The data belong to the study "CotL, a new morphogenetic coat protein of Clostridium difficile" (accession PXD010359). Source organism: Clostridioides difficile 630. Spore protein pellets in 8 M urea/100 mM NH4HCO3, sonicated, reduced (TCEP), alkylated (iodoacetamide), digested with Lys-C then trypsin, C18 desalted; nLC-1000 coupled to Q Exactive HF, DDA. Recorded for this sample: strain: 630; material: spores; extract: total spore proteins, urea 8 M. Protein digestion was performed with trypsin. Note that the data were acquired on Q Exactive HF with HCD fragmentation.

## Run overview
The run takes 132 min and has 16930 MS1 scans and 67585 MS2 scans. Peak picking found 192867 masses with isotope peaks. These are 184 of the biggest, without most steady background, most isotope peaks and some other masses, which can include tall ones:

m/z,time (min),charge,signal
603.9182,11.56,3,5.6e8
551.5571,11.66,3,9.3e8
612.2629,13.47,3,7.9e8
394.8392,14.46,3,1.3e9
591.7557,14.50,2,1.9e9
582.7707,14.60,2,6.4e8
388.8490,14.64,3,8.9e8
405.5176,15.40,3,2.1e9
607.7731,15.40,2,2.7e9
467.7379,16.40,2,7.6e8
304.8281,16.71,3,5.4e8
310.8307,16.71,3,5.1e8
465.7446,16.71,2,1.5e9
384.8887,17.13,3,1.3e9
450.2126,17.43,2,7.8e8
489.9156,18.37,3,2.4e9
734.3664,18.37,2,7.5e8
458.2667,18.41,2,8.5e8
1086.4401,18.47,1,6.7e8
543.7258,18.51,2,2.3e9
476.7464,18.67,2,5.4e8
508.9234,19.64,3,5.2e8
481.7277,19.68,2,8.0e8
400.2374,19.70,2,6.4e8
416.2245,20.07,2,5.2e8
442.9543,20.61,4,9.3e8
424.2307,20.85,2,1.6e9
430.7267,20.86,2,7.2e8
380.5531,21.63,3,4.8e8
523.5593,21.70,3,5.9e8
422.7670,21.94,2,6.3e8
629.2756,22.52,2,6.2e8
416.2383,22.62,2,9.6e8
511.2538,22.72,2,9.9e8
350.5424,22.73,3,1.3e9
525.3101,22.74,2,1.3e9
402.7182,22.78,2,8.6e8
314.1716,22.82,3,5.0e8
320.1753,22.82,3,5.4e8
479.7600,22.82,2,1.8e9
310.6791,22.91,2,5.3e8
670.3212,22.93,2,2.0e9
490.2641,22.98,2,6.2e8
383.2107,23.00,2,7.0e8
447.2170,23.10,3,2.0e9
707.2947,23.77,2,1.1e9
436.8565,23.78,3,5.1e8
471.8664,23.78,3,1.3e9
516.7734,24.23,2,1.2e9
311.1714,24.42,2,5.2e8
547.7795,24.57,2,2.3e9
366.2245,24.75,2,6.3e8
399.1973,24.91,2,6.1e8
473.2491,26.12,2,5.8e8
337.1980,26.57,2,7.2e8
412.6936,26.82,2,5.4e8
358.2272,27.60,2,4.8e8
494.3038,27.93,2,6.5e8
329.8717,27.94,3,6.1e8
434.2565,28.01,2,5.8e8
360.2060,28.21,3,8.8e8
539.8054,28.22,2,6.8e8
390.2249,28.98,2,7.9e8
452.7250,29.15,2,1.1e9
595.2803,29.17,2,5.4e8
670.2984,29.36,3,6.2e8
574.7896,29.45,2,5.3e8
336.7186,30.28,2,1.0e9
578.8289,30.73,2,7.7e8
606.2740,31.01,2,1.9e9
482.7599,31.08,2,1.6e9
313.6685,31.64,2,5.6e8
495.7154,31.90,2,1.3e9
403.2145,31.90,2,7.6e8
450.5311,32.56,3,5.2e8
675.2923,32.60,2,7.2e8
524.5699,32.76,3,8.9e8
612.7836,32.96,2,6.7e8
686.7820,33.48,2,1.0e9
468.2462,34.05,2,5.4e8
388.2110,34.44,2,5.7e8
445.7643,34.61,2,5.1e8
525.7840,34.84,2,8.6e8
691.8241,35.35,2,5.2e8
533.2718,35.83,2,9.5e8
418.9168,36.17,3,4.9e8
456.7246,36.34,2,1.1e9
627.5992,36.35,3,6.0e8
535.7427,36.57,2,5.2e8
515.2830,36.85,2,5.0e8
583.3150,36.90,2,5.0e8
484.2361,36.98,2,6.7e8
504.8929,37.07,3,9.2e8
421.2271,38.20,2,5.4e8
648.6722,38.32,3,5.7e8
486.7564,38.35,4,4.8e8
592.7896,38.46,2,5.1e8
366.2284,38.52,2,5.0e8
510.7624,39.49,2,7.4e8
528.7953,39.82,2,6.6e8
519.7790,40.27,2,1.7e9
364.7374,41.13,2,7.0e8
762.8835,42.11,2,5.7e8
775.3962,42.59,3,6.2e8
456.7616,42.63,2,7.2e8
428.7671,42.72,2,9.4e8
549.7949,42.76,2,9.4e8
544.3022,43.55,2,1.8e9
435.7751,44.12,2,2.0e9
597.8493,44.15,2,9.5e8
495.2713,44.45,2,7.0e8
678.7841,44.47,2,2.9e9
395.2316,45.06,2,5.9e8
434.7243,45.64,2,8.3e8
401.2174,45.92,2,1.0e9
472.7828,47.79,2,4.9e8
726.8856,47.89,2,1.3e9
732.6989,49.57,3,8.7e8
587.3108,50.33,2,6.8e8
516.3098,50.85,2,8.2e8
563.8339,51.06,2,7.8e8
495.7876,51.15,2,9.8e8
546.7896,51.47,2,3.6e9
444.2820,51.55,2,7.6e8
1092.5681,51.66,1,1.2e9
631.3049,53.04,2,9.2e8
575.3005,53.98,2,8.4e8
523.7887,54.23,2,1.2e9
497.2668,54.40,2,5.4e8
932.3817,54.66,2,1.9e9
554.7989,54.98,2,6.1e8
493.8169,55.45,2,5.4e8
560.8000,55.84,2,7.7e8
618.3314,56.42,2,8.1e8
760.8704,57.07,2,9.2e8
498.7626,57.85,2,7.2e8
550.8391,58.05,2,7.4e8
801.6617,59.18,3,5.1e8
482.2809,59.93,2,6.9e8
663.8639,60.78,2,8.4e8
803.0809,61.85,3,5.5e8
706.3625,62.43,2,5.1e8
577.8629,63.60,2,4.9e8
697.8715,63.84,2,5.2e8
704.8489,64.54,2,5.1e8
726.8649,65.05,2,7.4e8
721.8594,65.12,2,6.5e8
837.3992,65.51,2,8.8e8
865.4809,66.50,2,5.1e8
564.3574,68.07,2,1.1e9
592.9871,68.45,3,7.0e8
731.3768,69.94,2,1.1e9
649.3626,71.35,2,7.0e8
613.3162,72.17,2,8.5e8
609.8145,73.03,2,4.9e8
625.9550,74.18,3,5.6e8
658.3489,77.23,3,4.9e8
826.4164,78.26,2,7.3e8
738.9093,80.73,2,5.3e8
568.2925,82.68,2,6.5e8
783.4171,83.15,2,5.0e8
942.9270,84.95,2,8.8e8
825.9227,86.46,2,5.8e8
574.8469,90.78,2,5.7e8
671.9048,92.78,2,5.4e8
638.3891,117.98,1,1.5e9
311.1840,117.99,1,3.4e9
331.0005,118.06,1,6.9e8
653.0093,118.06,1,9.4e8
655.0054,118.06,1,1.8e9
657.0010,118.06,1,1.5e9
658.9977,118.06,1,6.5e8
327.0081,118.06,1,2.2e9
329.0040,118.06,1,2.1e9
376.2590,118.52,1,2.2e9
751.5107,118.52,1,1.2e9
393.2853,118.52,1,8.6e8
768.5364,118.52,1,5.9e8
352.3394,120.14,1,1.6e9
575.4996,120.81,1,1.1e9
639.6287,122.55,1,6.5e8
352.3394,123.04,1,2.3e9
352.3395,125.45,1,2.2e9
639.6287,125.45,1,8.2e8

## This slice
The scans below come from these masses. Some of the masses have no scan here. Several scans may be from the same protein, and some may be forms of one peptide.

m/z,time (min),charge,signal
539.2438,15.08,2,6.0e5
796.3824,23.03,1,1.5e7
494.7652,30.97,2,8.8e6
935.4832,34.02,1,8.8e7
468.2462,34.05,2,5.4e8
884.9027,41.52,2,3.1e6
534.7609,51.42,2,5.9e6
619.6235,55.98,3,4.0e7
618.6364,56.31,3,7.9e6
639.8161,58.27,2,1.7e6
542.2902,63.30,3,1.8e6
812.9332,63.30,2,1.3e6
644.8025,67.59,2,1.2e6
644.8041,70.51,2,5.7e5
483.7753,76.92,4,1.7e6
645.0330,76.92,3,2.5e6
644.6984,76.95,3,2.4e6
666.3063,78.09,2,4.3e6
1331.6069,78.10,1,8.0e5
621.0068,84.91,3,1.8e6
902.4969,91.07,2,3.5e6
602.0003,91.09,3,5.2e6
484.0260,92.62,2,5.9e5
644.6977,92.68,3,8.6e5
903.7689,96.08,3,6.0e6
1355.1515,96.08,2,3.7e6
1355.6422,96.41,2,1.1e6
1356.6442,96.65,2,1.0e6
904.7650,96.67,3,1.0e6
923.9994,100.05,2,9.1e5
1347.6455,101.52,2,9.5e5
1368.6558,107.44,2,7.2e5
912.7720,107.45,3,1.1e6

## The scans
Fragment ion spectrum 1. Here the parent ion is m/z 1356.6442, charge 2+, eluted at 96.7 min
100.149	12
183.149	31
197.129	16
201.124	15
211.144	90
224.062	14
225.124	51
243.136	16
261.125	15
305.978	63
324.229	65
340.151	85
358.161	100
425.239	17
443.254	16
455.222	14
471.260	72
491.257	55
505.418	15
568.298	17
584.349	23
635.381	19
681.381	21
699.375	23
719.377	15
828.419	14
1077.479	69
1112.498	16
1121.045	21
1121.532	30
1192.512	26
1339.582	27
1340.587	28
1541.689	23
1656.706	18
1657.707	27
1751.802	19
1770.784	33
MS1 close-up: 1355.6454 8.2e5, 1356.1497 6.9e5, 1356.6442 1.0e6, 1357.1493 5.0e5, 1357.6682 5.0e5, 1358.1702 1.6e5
Top candidate: ELDIPLIM[+15.9949]IDTTFN[+0.9840]NEDEVTQSR with an M+2 precursor
Match confidence: 0.85
Close rivals: anything else (confidence 0.15)
Annotated peaks:
m/z 183.15: internal IP-CO
m/z 201.12: internal VT
m/z 211.14: internal IP
m/z 225.12: b2-H2O
m/z 243.14: b2
m/z 261.13: internal IM[+15.9949]
m/z 324.23: internal IPL
m/z 340.15: b3-H2O
m/z 358.16: b3
m/z 491.26: y4
m/z 568.30: b5
m/z 584.35: internal PLIM[+15.9949]I
m/z 681.38: b6
m/z 699.38: internal PLIM[+15.9949]ID
m/z 719.38: y6
m/z 1077.48: y9
m/z 1192.51: y10
m/z 1339.58: y11
m/z 1340.59: y11 isotope
m/z 1541.69: y13
m/z 1656.71: y14
m/z 1657.71: y14 isotope
m/z 1751.80: y15-H2O

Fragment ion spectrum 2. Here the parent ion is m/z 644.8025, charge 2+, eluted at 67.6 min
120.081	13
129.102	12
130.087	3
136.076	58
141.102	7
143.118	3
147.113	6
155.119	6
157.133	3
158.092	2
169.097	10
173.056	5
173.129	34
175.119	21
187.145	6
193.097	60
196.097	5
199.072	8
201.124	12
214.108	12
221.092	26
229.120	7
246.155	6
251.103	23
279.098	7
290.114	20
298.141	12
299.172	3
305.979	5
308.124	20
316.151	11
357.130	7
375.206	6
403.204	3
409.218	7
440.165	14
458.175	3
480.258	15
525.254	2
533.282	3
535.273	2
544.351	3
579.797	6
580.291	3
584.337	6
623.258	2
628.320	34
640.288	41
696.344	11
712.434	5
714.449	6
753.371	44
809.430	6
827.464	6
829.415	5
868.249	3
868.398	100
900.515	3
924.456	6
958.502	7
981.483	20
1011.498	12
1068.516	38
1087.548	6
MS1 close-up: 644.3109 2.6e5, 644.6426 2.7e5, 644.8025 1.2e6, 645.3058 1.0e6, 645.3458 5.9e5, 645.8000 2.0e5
Top candidate: GYSIDLC[+57.0215]AYAR
Match confidence: 0.99
Annotated peaks:
m/z 136.08: imm(Y)
m/z 158.09: y1-NH3
m/z 173.13: internal SI-CO
m/z 175.12: y1
m/z 193.10: a2
m/z 201.12: internal SI
m/z 221.09: b2
m/z 229.12: internal ID
m/z 246.16: y2
m/z 251.10: internal YS
m/z 290.11: b3-H2O
m/z 298.14: internal SID-H2O
m/z 308.12: b3
m/z 316.15: internal SID
m/z 409.22: y3
m/z 480.26: y4
m/z 623.26: y5-NH3
m/z 640.29: y5
m/z 753.37: y6
m/z 868.40: y7
m/z 981.48: y8
m/z 1068.52: y9
Further peaks fit a co-eluting peptide: DYSDIYATWR, 2+, precursor 645.29. Ions: b2 279.10, y4 533.28, y5 696.34, y6 809.43, y7 924.46

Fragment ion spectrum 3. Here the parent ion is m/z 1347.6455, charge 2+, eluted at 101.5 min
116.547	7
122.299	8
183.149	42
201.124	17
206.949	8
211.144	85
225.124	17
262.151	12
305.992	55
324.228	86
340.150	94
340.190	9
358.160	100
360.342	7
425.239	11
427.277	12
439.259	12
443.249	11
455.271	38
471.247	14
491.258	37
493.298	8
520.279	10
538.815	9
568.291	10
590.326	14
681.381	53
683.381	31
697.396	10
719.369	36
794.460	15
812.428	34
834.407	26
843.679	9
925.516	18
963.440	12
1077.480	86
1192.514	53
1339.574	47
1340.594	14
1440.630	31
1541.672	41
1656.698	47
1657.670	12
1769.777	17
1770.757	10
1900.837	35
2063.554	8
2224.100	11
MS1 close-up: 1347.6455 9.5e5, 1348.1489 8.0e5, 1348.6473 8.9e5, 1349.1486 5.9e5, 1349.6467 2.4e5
Top candidate: ELDIPLIMIDTTFN[+0.9840]NEDEVTQSR
Match confidence: 0.95
Annotated peaks:
m/z 183.15: internal IP-CO
m/z 201.12: internal VT
m/z 211.14: internal IP
m/z 225.12: b2-H2O
m/z 262.15: y2
m/z 324.23: internal IPL
m/z 340.15: b3-H2O
m/z 358.16: b3
m/z 439.26: internal LDIP
m/z 443.25: a4
m/z 455.27: internal PLIM
m/z 471.25: b4
m/z 491.26: y4
m/z 568.29: b5
m/z 590.33: y5
m/z 681.38: b6
m/z 683.38: internal PLIMID
m/z 719.37: y6
m/z 794.46: b7
m/z 834.41: y7
m/z 925.52: b8
m/z 963.44: y8
m/z 1077.48: y9
m/z 1192.51: y10
m/z 1339.57: y11
m/z 1440.63: y12
m/z 1541.67: y13
m/z 1656.70: y14
m/z 1769.78: y15
m/z 1900.84: y16

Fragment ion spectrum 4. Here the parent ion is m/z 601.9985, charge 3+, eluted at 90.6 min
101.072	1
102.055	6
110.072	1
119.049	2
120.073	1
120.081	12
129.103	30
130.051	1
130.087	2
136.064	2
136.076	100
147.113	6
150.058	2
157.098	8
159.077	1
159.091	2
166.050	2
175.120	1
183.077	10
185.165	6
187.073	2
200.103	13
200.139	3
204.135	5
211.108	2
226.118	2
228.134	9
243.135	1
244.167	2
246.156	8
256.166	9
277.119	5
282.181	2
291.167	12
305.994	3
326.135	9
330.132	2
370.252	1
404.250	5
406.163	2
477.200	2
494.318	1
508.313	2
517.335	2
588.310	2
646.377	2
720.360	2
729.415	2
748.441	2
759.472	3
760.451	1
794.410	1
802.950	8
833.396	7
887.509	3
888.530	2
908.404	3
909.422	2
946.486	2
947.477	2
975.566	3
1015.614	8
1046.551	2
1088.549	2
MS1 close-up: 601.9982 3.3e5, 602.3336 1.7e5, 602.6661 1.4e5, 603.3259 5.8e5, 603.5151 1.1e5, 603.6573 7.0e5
Top candidate: AQFEEAIKQLEIISGK
Match confidence: 0.99
Annotated peaks:
m/z 101.07: imm(Q)
m/z 102.06: imm(E)
m/z 120.08: imm(F)
m/z 129.10: y1-H2O
m/z 130.09: y1-NH3
m/z 147.11: y1
m/z 183.08: b2-NH3
m/z 200.10: b2
m/z 204.14: y2
m/z 291.17: y3
m/z 330.13: internal EEA
m/z 404.25: y4
m/z 406.16: internal FEE
m/z 477.20: internal FEEA
m/z 508.31: y9++
m/z 517.34: y5
m/z 646.38: y6
m/z 729.42: y13++
m/z 802.95: y14++
m/z 1015.61: y9

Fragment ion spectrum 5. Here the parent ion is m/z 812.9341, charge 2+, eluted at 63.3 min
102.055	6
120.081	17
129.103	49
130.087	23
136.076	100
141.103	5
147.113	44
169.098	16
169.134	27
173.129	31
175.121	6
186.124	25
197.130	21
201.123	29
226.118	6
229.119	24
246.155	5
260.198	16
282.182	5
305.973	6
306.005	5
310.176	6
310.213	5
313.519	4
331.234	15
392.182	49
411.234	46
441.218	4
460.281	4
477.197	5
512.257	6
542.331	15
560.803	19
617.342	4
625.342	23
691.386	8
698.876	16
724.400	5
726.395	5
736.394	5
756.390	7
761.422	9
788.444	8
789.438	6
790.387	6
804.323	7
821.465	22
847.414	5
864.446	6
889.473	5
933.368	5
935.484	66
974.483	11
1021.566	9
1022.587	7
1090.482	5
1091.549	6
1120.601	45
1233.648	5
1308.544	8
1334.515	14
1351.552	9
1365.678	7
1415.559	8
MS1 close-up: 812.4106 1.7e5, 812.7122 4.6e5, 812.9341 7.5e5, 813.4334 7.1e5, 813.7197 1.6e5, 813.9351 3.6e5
Top candidate: IDYIK[+57.0215]AQFEEAIK
Match confidence: 0.90
Annotated peaks:
m/z 102.06: imm(E)
m/z 120.08: imm(F)
m/z 129.10: y1-H2O
m/z 130.09: y1-NH3
m/z 136.08: imm(Y)
m/z 147.11: y1
m/z 201.12: a2
m/z 229.12: b2
m/z 260.20: y2
m/z 331.23: y3
m/z 392.18: b3
m/z 460.28: y4
m/z 477.20: internal FEEA
m/z 560.80: y9++
m/z 617.34: y10++
m/z 698.88: y11++
m/z 736.39: y6
m/z 756.39: y12++
m/z 761.42: b6
m/z 847.41: y7-NH3
m/z 864.45: y7
m/z 889.47: b7
m/z 935.48: y8
m/z 1120.60: y9
m/z 1365.68: b11

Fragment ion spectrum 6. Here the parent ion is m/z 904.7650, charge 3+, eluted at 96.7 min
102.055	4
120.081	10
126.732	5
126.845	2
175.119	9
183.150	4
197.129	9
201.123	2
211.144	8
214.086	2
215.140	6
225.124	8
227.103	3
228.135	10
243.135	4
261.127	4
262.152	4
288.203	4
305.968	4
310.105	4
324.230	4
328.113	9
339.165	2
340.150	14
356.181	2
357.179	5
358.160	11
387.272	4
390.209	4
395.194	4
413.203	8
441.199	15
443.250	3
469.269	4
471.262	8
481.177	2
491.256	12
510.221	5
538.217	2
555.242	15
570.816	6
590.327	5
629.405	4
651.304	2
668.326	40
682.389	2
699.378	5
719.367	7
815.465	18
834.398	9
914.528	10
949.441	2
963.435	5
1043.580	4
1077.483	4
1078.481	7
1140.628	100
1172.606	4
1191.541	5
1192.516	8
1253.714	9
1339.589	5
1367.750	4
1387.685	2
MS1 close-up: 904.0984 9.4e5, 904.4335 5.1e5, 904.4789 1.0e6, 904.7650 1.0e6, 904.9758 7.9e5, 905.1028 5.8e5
Top candidate: ELDIPLIM[+15.9949]IDTTFN[+0.9840]NEDEVTQSR with an M+2 precursor
Match confidence: 0.70
Close rivals: ELDIPLIM[+15.9949]IDTTFNN[+0.9840]EDEVTQSR with an M+2 precursor (confidence 0.15)
Annotated peaks (first sequence):
m/z 102.06: a1
m/z 120.08: imm(F)
m/z 175.12: y1
m/z 215.14: a2
m/z 225.12: b2-H2O
m/z 243.14: b2
m/z 262.15: y2
m/z 324.23: internal IPL
m/z 340.15: b3-H2O
m/z 358.16: b3
m/z 390.21: y3
m/z 471.26: internal PLIM[+15.9949]
m/z 491.26: y4
m/z 590.33: y5
m/z 699.38: internal PLIM[+15.9949]ID
m/z 719.37: y6
m/z 834.40: y7
m/z 963.44: y8
m/z 1077.48: y9
m/z 1078.48: y9 isotope
m/z 1192.52: y10
m/z 1339.59: y11

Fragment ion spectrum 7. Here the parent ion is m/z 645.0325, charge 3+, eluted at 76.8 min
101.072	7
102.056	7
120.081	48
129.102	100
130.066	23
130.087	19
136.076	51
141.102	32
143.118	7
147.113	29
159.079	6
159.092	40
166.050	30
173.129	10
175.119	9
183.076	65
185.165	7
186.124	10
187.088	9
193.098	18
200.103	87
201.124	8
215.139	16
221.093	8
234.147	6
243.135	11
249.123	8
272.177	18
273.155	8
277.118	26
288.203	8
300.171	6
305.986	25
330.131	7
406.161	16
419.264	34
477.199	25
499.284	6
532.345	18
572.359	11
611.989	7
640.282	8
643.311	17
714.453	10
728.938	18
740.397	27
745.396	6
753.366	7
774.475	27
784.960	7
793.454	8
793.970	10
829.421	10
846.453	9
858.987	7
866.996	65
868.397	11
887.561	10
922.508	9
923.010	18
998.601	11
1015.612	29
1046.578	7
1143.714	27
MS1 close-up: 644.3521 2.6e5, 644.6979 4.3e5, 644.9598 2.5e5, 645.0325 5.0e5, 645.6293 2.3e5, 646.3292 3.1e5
Top candidate: AQFEEAIKQLEIISGKK with an M+1 precursor
Match confidence: 0.99
Annotated peaks:
m/z 101.07: imm(Q)
m/z 102.06: imm(E)
m/z 120.08: imm(F)
m/z 129.10: y1-H2O
m/z 130.09: y1-NH3
m/z 147.11: y1
m/z 173.13: internal IS-CO
m/z 183.08: b2-NH3
m/z 186.12: internal GK
m/z 200.10: b2
m/z 201.12: internal IS
m/z 215.14: internal LE-CO
m/z 243.14: internal LE
m/z 249.12: internal FE-CO
m/z 273.16: internal SGK
m/z 277.12: internal FE
m/z 330.13: internal EEA
m/z 406.16: internal FEE
m/z 419.26: y4
m/z 477.20: internal FEEA
m/z 499.28: internal KQLE
m/z 532.35: y5
m/z 572.36: y10++
m/z 728.94: y13++
m/z 774.48: y7
m/z 784.96: y14-NH3++
m/z 793.45: y14++
m/z 867.00: y15++
m/z 887.56: y8
m/z 922.51: y16-NH3++
m/z 923.01: y16-NH3++ isotope
m/z 998.60: y9-NH3
m/z 1015.61: y9
m/z 1143.71: y10

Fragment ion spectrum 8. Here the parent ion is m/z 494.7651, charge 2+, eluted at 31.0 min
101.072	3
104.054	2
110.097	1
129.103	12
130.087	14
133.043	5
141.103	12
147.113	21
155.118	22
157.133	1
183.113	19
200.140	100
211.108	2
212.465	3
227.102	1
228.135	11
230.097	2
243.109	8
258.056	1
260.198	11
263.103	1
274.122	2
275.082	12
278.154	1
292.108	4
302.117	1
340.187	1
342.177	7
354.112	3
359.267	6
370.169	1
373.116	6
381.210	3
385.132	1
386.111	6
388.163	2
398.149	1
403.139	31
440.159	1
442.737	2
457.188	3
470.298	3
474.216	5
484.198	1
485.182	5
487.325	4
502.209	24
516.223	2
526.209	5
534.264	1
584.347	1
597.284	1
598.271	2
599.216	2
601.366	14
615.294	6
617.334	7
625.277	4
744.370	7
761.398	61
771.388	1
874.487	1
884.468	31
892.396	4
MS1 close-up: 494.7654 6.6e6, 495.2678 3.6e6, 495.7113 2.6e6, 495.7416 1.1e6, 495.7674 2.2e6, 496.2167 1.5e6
Top candidate: NIC[+57.0215]NQVIK
Match confidence: 0.99
Annotated peaks:
m/z 101.07: imm(Q)
m/z 129.10: y1-H2O
m/z 130.09: y1-NH3
m/z 133.04: imm(C(cam))
m/z 147.11: y1
m/z 200.14: a2
m/z 211.11: b2-NH3
m/z 228.14: b2
m/z 243.11: internal NQ
m/z 260.20: y2
m/z 274.12: internal IC[+57.0215]
m/z 275.08: internal C[+57.0215]N
m/z 342.18: internal NQV
m/z 359.27: y3
m/z 388.16: b3
m/z 403.14: internal C[+57.0215]NQ
m/z 470.30: y4-NH3
m/z 474.22: a4
m/z 484.20: b4-H2O
m/z 485.18: b4-NH3
m/z 487.33: y4
m/z 502.21: b4
m/z 516.22: internal IC[+57.0215]NQ
m/z 584.35: y5-NH3
m/z 601.37: y5
m/z 744.37: y6-NH3
m/z 761.40: y6
m/z 874.49: y7

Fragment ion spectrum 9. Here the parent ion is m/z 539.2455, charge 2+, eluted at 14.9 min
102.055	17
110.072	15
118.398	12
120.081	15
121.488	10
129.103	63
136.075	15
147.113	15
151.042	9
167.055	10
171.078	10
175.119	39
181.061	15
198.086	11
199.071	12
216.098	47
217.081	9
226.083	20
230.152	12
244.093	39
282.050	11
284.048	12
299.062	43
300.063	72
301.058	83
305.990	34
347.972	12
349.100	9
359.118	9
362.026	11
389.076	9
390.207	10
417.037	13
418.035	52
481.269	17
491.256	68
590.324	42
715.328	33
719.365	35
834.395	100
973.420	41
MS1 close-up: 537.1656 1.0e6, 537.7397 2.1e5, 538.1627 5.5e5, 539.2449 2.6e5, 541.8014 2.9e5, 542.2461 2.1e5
Relative to scan 3, the neutral mass is about 1616.80 Da lighter. Recurring here: scan 3's y4, y5, y6 and y7.
Top candidate: NEDEVTQSR
Match confidence: 0.99
Annotated peaks:
m/z 102.06: imm(E)
m/z 175.12: y1
m/z 216.10: a2
m/z 226.08: b2-H2O
m/z 244.09: b2
m/z 359.12: b3
m/z 390.21: y3
m/z 491.26: y4
m/z 590.32: y5
m/z 719.37: y6
m/z 834.40: y7

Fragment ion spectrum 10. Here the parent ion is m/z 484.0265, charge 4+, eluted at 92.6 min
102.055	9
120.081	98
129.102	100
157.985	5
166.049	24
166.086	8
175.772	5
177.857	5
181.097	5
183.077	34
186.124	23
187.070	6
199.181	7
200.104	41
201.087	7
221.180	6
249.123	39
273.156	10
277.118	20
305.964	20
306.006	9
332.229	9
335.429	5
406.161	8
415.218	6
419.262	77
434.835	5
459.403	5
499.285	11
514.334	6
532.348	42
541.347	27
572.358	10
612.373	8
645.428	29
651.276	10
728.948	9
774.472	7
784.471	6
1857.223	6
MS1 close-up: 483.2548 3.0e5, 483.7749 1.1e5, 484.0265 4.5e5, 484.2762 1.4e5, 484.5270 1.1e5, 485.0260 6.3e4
Top candidate: AQFEEAIKQLEIISGKK with an M+1 precursor
Match confidence: 0.99
Annotated peaks:
m/z 102.06: imm(E)
m/z 120.08: imm(F)
m/z 129.10: y1-H2O
m/z 183.08: b2-NH3
m/z 186.12: internal GK
m/z 200.10: b2
m/z 201.09: internal EA
m/z 249.12: internal FE-CO
m/z 273.16: internal SGK
m/z 277.12: internal FE
m/z 332.23: y3
m/z 406.16: internal FEE
m/z 419.26: y4
m/z 499.29: internal KQLE
m/z 514.33: y5-H2O
m/z 532.35: y5
m/z 572.36: y10++
m/z 645.43: y6
m/z 728.95: y13++
m/z 774.47: y7

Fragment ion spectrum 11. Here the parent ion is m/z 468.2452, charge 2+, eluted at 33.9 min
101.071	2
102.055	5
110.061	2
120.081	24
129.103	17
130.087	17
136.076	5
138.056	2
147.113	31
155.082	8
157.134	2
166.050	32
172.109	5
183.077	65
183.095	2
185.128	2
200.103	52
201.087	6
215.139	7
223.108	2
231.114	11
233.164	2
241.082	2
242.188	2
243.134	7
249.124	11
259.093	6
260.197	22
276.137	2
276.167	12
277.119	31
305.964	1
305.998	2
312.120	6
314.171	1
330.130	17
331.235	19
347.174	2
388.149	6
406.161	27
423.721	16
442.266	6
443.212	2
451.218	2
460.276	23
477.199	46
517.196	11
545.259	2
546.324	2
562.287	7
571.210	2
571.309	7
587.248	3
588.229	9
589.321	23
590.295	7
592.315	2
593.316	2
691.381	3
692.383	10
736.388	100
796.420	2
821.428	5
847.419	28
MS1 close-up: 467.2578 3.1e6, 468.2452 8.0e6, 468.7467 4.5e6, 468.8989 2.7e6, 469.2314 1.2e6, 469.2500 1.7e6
Against scan 5, the neutral mass is about 689.38 Da lighter. Recurring here: scan 5's y1, y2, y3, y4 and y6.
Top candidate: AQFEEAIK
Match confidence: 0.99
Annotated peaks:
m/z 101.07: imm(Q)
m/z 102.06: imm(E)
m/z 120.08: imm(F)
m/z 129.10: y1-H2O
m/z 130.09: y1-NH3
m/z 147.11: y1
m/z 157.13: internal AI-CO
m/z 172.11: a2
m/z 183.08: b2-NH3
m/z 185.13: internal AI
m/z 200.10: b2
m/z 201.09: internal EA
m/z 241.08: internal EE-H2O
m/z 242.19: y2-H2O
m/z 249.12: internal FE-CO
m/z 259.09: internal EE
m/z 260.20: y2
m/z 276.14: internal QF
m/z 277.12: internal FE
m/z 312.12: internal EEA-H2O
m/z 314.17: internal EAI
m/z 330.13: internal EEA
m/z 331.24: y3
m/z 347.17: b3
m/z 388.15: internal FEE-H2O
m/z 406.16: internal FEE
m/z 423.72: y7-H2O++
m/z 442.27: y4-H2O
m/z 443.21: internal EEAI
m/z 460.28: y4
m/z 477.20: internal FEEA
m/z 571.31: y5-H2O
m/z 587.25: b5-H2O
m/z 588.23: b5-NH3
m/z 589.32: y5
m/z 736.39: y6
m/z 847.42: y7-NH3

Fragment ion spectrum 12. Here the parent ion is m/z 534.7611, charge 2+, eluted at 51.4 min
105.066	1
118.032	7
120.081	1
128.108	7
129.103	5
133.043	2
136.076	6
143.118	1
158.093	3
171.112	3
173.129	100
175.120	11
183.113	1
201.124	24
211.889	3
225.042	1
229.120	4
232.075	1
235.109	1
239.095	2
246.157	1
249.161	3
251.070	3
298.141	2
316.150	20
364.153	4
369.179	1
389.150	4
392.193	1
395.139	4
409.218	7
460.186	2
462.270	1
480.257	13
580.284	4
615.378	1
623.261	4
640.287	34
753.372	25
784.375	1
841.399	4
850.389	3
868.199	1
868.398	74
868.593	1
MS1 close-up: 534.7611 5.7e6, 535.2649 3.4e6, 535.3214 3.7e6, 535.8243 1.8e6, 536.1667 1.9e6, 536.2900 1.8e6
Compared with scan 2, this peptide measures about 220.08 Da lighter. The peaks in common include scan 2's y1, y2, y3, y4, y5, y6 and y7.
Top candidate: SIDLC[+57.0215]AYAR
Match confidence: 0.99
Annotated peaks:
m/z 133.04: imm(C(cam))
m/z 136.08: imm(Y)
m/z 158.09: y1-NH3
m/z 173.13: a2
m/z 175.12: y1
m/z 183.11: b2-H2O
m/z 201.12: b2
m/z 229.12: internal ID
m/z 232.08: internal C[+57.0215]A
m/z 235.11: internal AY
m/z 246.16: y2
m/z 298.14: b3-H2O
m/z 316.15: b3
m/z 389.15: internal DLC[+57.0215]
m/z 392.19: y3-NH3
m/z 395.14: internal C[+57.0215]AY
m/z 409.22: y3
m/z 460.19: internal DLC[+57.0215]A
m/z 480.26: y4
m/z 623.26: y5-NH3
m/z 640.29: y5
m/z 753.37: y6
m/z 850.39: y7-H2O
m/z 868.40: y7

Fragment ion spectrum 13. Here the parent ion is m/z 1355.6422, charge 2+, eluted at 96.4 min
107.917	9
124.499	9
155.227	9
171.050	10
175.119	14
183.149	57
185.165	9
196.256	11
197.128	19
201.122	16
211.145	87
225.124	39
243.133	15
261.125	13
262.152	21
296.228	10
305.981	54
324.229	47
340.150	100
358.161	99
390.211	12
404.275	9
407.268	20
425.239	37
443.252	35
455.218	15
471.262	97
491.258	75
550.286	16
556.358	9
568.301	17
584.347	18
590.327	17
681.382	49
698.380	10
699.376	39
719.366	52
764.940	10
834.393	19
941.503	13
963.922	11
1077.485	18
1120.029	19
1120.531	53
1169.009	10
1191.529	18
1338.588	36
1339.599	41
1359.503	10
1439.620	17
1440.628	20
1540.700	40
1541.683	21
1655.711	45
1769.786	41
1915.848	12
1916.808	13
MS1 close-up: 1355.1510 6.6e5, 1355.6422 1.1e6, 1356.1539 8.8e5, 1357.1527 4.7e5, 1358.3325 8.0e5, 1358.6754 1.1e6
Top candidate: unknown

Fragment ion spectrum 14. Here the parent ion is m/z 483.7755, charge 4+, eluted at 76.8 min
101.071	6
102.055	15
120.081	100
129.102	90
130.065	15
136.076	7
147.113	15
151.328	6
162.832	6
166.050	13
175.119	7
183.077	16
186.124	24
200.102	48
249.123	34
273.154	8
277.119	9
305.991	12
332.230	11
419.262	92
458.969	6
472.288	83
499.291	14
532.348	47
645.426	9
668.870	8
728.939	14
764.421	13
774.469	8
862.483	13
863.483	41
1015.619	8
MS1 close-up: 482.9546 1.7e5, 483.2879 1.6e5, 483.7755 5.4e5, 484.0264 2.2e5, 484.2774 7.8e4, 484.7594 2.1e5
Compared with scan 4, this peptide measures about 128.10 Da heavier. Shared peaks include scan 4's b2 and y1. Shifted by that mass: that scan's y2 to 332.23 (y3 here), y3 to 419.26 (y4 here), y4 to 532.35 (y5 here), y5 to 645.43 (y6 here), y6 to 774.47 (y7 here).
Top candidate: AQFEEAIKQLEIISGKK
Match confidence: 0.99
Annotated peaks:
m/z 101.07: imm(Q)
m/z 102.06: imm(E)
m/z 120.08: imm(F)
m/z 129.10: y1-H2O
m/z 147.11: y1
m/z 183.08: b2-NH3
m/z 186.12: internal GK
m/z 200.10: b2
m/z 249.12: internal FE-CO
m/z 273.15: internal SGK
m/z 277.12: internal FE
m/z 332.23: y3
m/z 419.26: y4
m/z 499.29: internal KQLE
m/z 532.35: y5
m/z 645.43: y6
m/z 728.94: y13++
m/z 774.47: y7
m/z 1015.62: y9

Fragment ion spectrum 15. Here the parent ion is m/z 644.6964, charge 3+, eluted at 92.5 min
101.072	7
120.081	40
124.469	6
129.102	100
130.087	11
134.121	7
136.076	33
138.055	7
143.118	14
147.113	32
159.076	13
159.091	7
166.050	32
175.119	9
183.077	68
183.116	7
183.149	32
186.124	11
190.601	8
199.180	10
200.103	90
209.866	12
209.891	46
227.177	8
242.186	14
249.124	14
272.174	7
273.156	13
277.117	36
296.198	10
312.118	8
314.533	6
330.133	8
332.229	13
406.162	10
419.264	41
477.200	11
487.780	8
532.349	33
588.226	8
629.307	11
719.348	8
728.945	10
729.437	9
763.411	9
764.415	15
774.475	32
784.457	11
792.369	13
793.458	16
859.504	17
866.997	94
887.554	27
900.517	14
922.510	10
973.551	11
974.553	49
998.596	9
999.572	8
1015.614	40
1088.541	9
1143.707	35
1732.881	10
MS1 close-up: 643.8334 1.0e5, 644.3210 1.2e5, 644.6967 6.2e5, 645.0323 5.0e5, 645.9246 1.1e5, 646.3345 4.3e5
The same neutral mass as scan 14, at another charge, but 16 min later. Shared peaks include scan 14's b2, y1, y3, y4, y5, y7, y9 and y13++.
Top candidate: AQFEEAIKQLEIISGKK
Match confidence: 0.99
Annotated peaks:
m/z 101.07: imm(Q)
m/z 120.08: imm(F)
m/z 129.10: y1-H2O
m/z 130.09: y1-NH3
m/z 147.11: y1
m/z 183.08: b2-NH3
m/z 186.12: internal GK
m/z 199.18: internal II-CO
m/z 200.10: b2
m/z 227.18: internal II
m/z 242.19: internal IK
m/z 249.12: internal FE-CO
m/z 273.16: internal SGK
m/z 277.12: internal FE
m/z 332.23: y3
m/z 406.16: internal FEE
m/z 419.26: y4
m/z 477.20: internal FEEA
m/z 532.35: y5
m/z 588.23: b5-NH3
m/z 728.95: y13++
m/z 774.48: y7
m/z 784.46: y14-H2O++
m/z 793.46: y14++
m/z 867.00: y15++
m/z 887.55: y8
m/z 922.51: y16-NH3++
m/z 998.60: y9-NH3
m/z 1015.61: y9
m/z 1143.71: y10

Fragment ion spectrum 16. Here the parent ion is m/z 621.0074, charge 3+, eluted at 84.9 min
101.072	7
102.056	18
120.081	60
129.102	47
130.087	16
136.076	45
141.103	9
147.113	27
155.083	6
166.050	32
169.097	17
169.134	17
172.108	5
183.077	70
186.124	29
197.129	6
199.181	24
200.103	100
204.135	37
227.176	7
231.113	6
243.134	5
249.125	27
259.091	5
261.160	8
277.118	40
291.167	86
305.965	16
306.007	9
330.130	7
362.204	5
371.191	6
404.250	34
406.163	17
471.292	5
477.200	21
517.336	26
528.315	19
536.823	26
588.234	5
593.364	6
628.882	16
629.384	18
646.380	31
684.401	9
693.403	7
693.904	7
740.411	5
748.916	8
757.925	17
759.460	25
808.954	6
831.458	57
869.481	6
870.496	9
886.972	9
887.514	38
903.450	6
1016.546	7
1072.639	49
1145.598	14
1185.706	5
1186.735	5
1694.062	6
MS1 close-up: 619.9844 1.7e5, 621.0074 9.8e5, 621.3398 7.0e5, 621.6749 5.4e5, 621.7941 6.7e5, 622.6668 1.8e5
Against scan 4, the neutral mass is about 57.03 Da heavier. Recurring here: that scan's b2, y1, y2, y3, y4, y5 and y6. Shifted by that mass, divided by the ion's charge: scan 4's y9 to 1072.64, y9++ to 536.82, y13++ to 757.93, y14++ to 831.46.
Top candidate: AQFEEAIK[+57.0215]QLEIISGK
Match confidence: 0.90
Annotated peaks:
m/z 101.07: imm(Q)
m/z 102.06: imm(E)
m/z 120.08: imm(F)
m/z 129.10: y1-H2O
m/z 130.09: y1-NH3
m/z 147.11: y1
m/z 172.11: a2
m/z 183.08: b2-NH3
m/z 186.12: y2-H2O
m/z 199.18: internal II-CO
m/z 200.10: b2
m/z 204.14: y2
m/z 227.18: internal II
m/z 243.13: internal LE
m/z 249.13: internal FE-CO
m/z 259.09: internal EE
m/z 277.12: internal FE
m/z 291.17: y3
m/z 330.13: internal EEA
m/z 371.19: internal QLE
m/z 404.25: y4
m/z 406.16: internal FEE
m/z 477.20: internal FEEA
m/z 517.34: y5
m/z 528.32: y9-NH3++
m/z 536.82: y9++
m/z 588.23: b5-NH3
m/z 593.36: y10++
m/z 628.88: y11++
m/z 629.38: y11++ isotope
m/z 646.38: y6
m/z 684.40: y12-H2O++
m/z 693.40: y12++
m/z 693.90: y12++ isotope
m/z 748.92: y13-H2O++
m/z 757.93: y13++
m/z 759.46: y7
m/z 831.46: y14++
m/z 870.50: y8-NH3
m/z 886.97: y15-NH3++
m/z 887.51: y8
m/z 1072.64: y9

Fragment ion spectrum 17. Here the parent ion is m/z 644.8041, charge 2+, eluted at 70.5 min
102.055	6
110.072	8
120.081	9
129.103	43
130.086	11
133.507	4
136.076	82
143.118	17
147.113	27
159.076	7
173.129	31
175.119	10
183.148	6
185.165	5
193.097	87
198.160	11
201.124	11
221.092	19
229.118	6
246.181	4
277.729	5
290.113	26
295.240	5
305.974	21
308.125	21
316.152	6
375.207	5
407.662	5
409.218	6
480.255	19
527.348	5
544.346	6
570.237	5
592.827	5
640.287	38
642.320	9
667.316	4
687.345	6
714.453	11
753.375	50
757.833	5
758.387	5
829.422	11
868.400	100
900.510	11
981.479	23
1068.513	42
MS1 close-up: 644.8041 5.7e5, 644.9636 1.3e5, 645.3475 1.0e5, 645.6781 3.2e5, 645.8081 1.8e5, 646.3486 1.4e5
The same precursor as scan 2, but 3 min later. Shared peaks include scan 2's y1, y3, y4, y5, y6, y7, y8 and y9.
Top candidate: GYSIDLC[+57.0215]AYAR
Match confidence: 0.99
Annotated peaks:
m/z 136.08: imm(Y)
m/z 173.13: internal SI-CO
m/z 175.12: y1
m/z 193.10: a2
m/z 201.12: internal SI
m/z 221.09: b2
m/z 229.12: internal ID
m/z 290.11: b3-H2O
m/z 308.13: b3
m/z 316.15: internal SID
m/z 409.22: y3
m/z 480.26: y4
m/z 640.29: y5
m/z 753.38: y6
m/z 868.40: y7
m/z 981.48: y8
m/z 1068.51: y9

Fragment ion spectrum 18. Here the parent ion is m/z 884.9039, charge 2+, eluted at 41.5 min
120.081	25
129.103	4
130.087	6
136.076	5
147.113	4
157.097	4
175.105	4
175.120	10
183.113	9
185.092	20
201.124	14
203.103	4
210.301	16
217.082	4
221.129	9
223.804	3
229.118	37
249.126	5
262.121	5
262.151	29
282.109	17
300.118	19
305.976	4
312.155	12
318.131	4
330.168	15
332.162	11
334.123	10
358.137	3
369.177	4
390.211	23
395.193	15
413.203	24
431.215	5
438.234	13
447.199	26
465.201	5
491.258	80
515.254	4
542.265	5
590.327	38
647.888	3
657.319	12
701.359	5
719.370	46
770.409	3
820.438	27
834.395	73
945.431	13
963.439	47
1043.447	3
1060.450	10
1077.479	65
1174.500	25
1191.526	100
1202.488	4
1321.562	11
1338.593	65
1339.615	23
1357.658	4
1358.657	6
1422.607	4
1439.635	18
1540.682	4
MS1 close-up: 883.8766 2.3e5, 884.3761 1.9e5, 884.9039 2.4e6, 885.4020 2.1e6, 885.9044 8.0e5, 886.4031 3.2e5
Against scan 9, this peptide measures about 691.32 Da heavier. Recurring here: that scan's y1, y3, y4, y5, y6 and y7.
Top candidate: IDTTFNNEDEVTQSR
Match confidence: 0.99
Annotated peaks:
m/z 120.08: imm(F)
m/z 175.12: y1
m/z 185.09: internal TT-H2O
m/z 201.12: a2
m/z 203.10: internal TT
m/z 217.08: internal DT
m/z 221.13: internal TF-CO
m/z 229.12: b2
m/z 249.13: internal TF
m/z 262.12: internal FN
m/z 262.15: y2
m/z 300.12: internal DTT-H2O
m/z 312.16: b3-H2O
m/z 318.13: internal DTT
m/z 330.17: b3
m/z 358.14: internal NNE
m/z 390.21: y3
m/z 413.20: b4-H2O
m/z 431.22: b4
m/z 465.20: internal DTTF
m/z 491.26: y4
m/z 590.33: y5
m/z 701.36: y6-H2O
m/z 719.37: y6
m/z 834.40: y7
m/z 945.43: y8-H2O
m/z 963.44: y8
m/z 1060.45: y9-NH3
m/z 1077.48: y9
m/z 1174.50: y10-NH3
m/z 1191.53: y10
m/z 1321.56: y11-NH3
m/z 1338.59: y11
m/z 1422.61: y12-NH3
m/z 1439.64: y12
m/z 1540.68: y13

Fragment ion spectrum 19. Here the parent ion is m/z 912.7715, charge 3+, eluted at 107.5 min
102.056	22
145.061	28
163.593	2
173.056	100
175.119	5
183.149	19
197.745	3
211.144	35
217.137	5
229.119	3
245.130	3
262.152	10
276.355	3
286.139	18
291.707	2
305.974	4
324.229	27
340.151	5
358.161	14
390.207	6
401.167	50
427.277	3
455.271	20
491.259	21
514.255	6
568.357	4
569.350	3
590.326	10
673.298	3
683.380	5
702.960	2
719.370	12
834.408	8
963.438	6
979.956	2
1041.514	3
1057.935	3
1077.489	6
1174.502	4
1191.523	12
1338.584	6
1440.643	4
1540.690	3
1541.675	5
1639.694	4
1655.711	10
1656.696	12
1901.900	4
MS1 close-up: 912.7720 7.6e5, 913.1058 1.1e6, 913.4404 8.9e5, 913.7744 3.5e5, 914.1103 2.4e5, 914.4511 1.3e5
Against scan 3, this peptide measures about 42.02 Da heavier. Recurring here: scan 3's y2, y4, y5, y6, y7, y8 and y9.
Top candidate: [+43.0058]-ELDIPLIMIDTTFNNEDEVTQSR
Match confidence: 0.90
Annotated peaks:
m/z 102.06: imm(E)
m/z 145.06: a1
m/z 173.06: b1
m/z 175.12: y1
m/z 183.15: internal IP-CO
m/z 211.14: internal IP
m/z 217.14: internal IM-CO
m/z 229.12: internal LD
m/z 245.13: internal IM
m/z 262.15: y2
m/z 286.14: b2
m/z 324.23: internal IPL
m/z 390.21: y3
m/z 401.17: b3
m/z 455.27: internal PLIM
m/z 491.26: y4
m/z 514.26: b4
m/z 568.36: internal PLIMI
m/z 590.33: y5
m/z 683.38: internal PLIMID
m/z 719.37: y6
m/z 834.41: y7
m/z 963.44: y8
m/z 1077.49: y9
m/z 1174.50: y10-NH3
m/z 1191.52: y10
m/z 1338.58: y11
m/z 1540.69: y13
m/z 1655.71: y14

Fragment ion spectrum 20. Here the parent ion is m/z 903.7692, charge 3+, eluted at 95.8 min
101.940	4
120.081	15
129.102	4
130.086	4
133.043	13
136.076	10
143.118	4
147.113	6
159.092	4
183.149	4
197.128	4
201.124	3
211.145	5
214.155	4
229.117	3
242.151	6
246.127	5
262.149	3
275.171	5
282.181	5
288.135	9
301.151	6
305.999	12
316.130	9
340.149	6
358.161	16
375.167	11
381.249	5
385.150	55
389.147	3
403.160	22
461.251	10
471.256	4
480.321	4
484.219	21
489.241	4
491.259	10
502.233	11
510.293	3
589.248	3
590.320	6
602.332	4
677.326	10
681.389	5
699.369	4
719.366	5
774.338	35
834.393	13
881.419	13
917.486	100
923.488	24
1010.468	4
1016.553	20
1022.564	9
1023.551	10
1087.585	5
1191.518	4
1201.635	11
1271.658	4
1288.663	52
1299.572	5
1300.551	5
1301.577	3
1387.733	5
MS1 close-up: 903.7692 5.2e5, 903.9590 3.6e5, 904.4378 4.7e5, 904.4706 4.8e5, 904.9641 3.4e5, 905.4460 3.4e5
Against scan 3, the neutral mass is about 15.01 Da heavier. Shared peaks include that scan's b3, b6, y2, y4, y5, y6 and y7.
Top candidate: ELDIPLIM[+15.9949]IDTTFNNEDEVTQSR
Match confidence: 0.90
Annotated peaks:
m/z 120.08: imm(F)
m/z 262.15: y2
m/z 340.15: b3-H2O
m/z 358.16: b3
m/z 491.26: y4
m/z 590.32: y5
m/z 681.39: b6
m/z 719.37: y6
m/z 834.39: y7
m/z 923.49: b8-H2O
m/z 1191.52: y10

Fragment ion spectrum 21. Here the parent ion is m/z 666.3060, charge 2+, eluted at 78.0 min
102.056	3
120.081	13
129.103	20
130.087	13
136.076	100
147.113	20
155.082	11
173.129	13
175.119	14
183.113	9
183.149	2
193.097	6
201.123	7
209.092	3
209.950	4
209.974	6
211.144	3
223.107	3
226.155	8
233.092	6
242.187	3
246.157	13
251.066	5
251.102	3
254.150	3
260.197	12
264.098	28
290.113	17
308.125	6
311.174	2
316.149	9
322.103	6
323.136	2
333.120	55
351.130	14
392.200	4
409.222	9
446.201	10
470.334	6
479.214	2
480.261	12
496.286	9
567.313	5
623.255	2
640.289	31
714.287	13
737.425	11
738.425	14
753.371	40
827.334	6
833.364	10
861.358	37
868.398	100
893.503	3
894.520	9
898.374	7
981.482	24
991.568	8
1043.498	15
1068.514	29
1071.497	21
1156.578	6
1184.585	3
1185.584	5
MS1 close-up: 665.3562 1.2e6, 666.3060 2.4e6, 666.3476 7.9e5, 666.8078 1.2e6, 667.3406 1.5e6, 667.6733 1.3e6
Relative to scan 17, the neutral mass is about 43.00 Da heavier. The peaks in common include scan 17's y1, y3, y4, y5, y6, y7, y8 and y9. Moved by the same mass: that scan's b2 to 264.10, b3 to 351.13.
Top candidate: [+43.0058]-GYSIDLC[+57.0215]AYAR
Match confidence: 0.85
Close rivals: anything else (confidence 0.15)
Annotated peaks:
m/z 136.08: imm(Y)
m/z 173.13: internal SI-CO
m/z 175.12: y1
m/z 183.11: internal SI-H2O
m/z 201.12: internal SI
m/z 223.11: internal YS-CO
m/z 233.09: internal YS-H2O
m/z 246.16: y2
m/z 251.10: internal YS
m/z 264.10: b2
m/z 316.15: internal SID
m/z 323.14: a3
m/z 333.12: b3-H2O
m/z 351.13: b3
m/z 409.22: y3
m/z 446.20: b4-H2O
m/z 479.21: internal YSID
m/z 480.26: y4
m/z 623.26: y5-NH3
m/z 640.29: y5
m/z 753.37: y6
m/z 868.40: y7
m/z 981.48: y8
m/z 1068.51: y9

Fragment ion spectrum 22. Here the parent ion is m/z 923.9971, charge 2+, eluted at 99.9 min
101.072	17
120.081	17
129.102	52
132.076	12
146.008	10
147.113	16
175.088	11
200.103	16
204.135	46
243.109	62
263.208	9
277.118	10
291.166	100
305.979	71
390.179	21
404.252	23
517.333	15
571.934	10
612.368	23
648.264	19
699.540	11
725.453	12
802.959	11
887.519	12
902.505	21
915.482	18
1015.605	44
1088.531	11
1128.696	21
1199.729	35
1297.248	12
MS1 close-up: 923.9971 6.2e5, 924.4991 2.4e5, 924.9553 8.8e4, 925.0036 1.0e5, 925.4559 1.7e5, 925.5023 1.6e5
Compared with scan 16, this peptide measures about 14.02 Da lighter. Shared peaks include scan 16's y1, y2, y3, y4, y5 and y8.
Top candidate: [+43.0058]-AQFEEAIKQLEIISGK
Match confidence: 0.85
Close rivals: anything else (confidence 0.15)
Annotated peaks:
m/z 101.07: imm(Q)
m/z 120.08: imm(F)
m/z 129.10: y1-H2O
m/z 147.11: y1
m/z 204.14: y2
m/z 243.11: b2
m/z 277.12: internal FE
m/z 291.17: y3
m/z 390.18: b3
m/z 404.25: y4
m/z 517.33: y5
m/z 648.26: b5
m/z 802.96: y14++
m/z 887.52: y8
m/z 915.48: p-NH3++
m/z 1015.61: y9
m/z 1088.53: b9
m/z 1128.70: y10
m/z 1199.73: y11

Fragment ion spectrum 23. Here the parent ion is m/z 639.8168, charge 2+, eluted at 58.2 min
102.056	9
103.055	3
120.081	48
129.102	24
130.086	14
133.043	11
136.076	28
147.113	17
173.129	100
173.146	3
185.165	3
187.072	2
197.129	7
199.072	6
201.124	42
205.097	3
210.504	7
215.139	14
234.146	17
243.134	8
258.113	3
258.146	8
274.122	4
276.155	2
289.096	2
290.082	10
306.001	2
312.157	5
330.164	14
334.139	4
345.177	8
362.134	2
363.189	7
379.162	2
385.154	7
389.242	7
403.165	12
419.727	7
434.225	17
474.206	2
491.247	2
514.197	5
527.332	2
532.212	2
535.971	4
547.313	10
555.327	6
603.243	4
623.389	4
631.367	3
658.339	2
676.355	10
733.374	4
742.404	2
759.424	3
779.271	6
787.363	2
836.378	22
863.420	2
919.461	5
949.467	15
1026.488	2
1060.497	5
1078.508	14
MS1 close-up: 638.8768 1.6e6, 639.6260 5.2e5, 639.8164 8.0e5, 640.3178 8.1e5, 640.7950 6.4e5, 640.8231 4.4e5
Top candidate: SLELC[+57.0215]EIAESK
Match confidence: 0.99
Annotated peaks:
m/z 102.06: imm(E)
m/z 129.10: y1-H2O
m/z 130.09: y1-NH3
m/z 133.04: imm(C(cam))
m/z 147.11: y1
m/z 173.13: a2
m/z 201.12: b2
m/z 215.14: internal LE-CO
m/z 234.15: y2
m/z 243.13: internal LE
m/z 274.12: internal LC[+57.0215]
m/z 290.08: internal C[+57.0215]E
m/z 312.16: b3-H2O
m/z 330.16: b3
m/z 345.18: y3-H2O
m/z 363.19: y3
m/z 385.15: internal ELC[+57.0215]-H2O
m/z 403.17: internal ELC[+57.0215]
m/z 434.23: y4
m/z 474.21: internal C[+57.0215]EIA
m/z 532.21: internal ELC[+57.0215]E
m/z 547.31: y5
m/z 658.34: y6-H2O
m/z 676.36: y6
m/z 836.38: y7
m/z 949.47: y8
m/z 1060.50: y9-H2O
m/z 1078.51: y9

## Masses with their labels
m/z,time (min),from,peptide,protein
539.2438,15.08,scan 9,NEDEVTQSR,hadB
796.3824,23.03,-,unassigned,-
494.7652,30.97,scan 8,NIC[+57.0215]NQVIK,hadB
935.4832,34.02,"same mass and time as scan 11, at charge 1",AQFEEAIK,hadB
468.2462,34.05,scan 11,AQFEEAIK,hadB
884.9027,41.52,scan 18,IDTTFNNEDEVTQSR,hadB
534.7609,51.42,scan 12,SIDLC[+57.0215]AYAR,hadB
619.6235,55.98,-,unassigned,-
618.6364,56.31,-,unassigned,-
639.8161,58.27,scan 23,SLELC[+57.0215]EIAESK,hadB
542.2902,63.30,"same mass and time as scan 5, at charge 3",IDYIK[+57.0215]AQFEEAIK,hadB
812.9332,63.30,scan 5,IDYIK[+57.0215]AQFEEAIK,hadB
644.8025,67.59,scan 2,GYSIDLC[+57.0215]AYAR,hadB
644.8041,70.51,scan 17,GYSIDLC[+57.0215]AYAR,hadB
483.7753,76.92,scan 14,AQFEEAIKQLEIISGKK,hadB
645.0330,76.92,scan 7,AQFEEAIKQLEIISGKK with an M+1 precursor,hadB
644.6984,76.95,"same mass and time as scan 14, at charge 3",AQFEEAIKQLEIISGKK,hadB
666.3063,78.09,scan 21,[+43.0058]-GYSIDLC[+57.0215]AYAR,hadB
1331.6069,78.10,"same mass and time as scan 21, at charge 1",[+43.0058]-GYSIDLC[+57.0215]AYAR,hadB
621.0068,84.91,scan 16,AQFEEAIK[+57.0215]QLEIISGK,hadB
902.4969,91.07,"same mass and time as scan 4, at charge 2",AQFEEAIKQLEIISGK,hadB
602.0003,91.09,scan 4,AQFEEAIKQLEIISGK,hadB
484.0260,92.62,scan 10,AQFEEAIKQLEIISGKK with an M+1 precursor,hadB
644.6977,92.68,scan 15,AQFEEAIKQLEIISGKK,hadB
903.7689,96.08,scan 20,ELDIPLIM[+15.9949]IDTTFNNEDEVTQSR,hadB
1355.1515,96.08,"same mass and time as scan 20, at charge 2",ELDIPLIM[+15.9949]IDTTFNNEDEVTQSR,hadB
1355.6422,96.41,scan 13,unassigned,-
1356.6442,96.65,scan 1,ELDIPLIM[+15.9949]IDTTFN[+0.9840]NEDEVTQSR with an M+2 precursor,hadB
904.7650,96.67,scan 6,ELDIPLIM[+15.9949]IDTTFN[+0.9840]NEDEVTQSR with an M+2 precursor (uncertain),hadB
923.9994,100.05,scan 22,[+43.0058]-AQFEEAIKQLEIISGK,hadB
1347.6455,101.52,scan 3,ELDIPLIMIDTTFN[+0.9840]NEDEVTQSR,hadB
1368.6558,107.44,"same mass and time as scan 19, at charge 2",[+43.0058]-ELDIPLIMIDTTFNNEDEVTQSR,hadB
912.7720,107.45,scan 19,[+43.0058]-ELDIPLIMIDTTFNNEDEVTQSR,hadB

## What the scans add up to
- Scans 1, 2, 3, 4, 5, 6, 7, 8, 9, 10, 11, 12, 14, 15, 16, 17, 18, 19, 20, 21, 22 and 23: 11 peptides of (R)-2-hydroxyisocaproyl-CoA dehydratase alpha subunit (hadB, Q5U924). These scans cover residues 67-88, 115-122 and 130-174 of its 408 residues.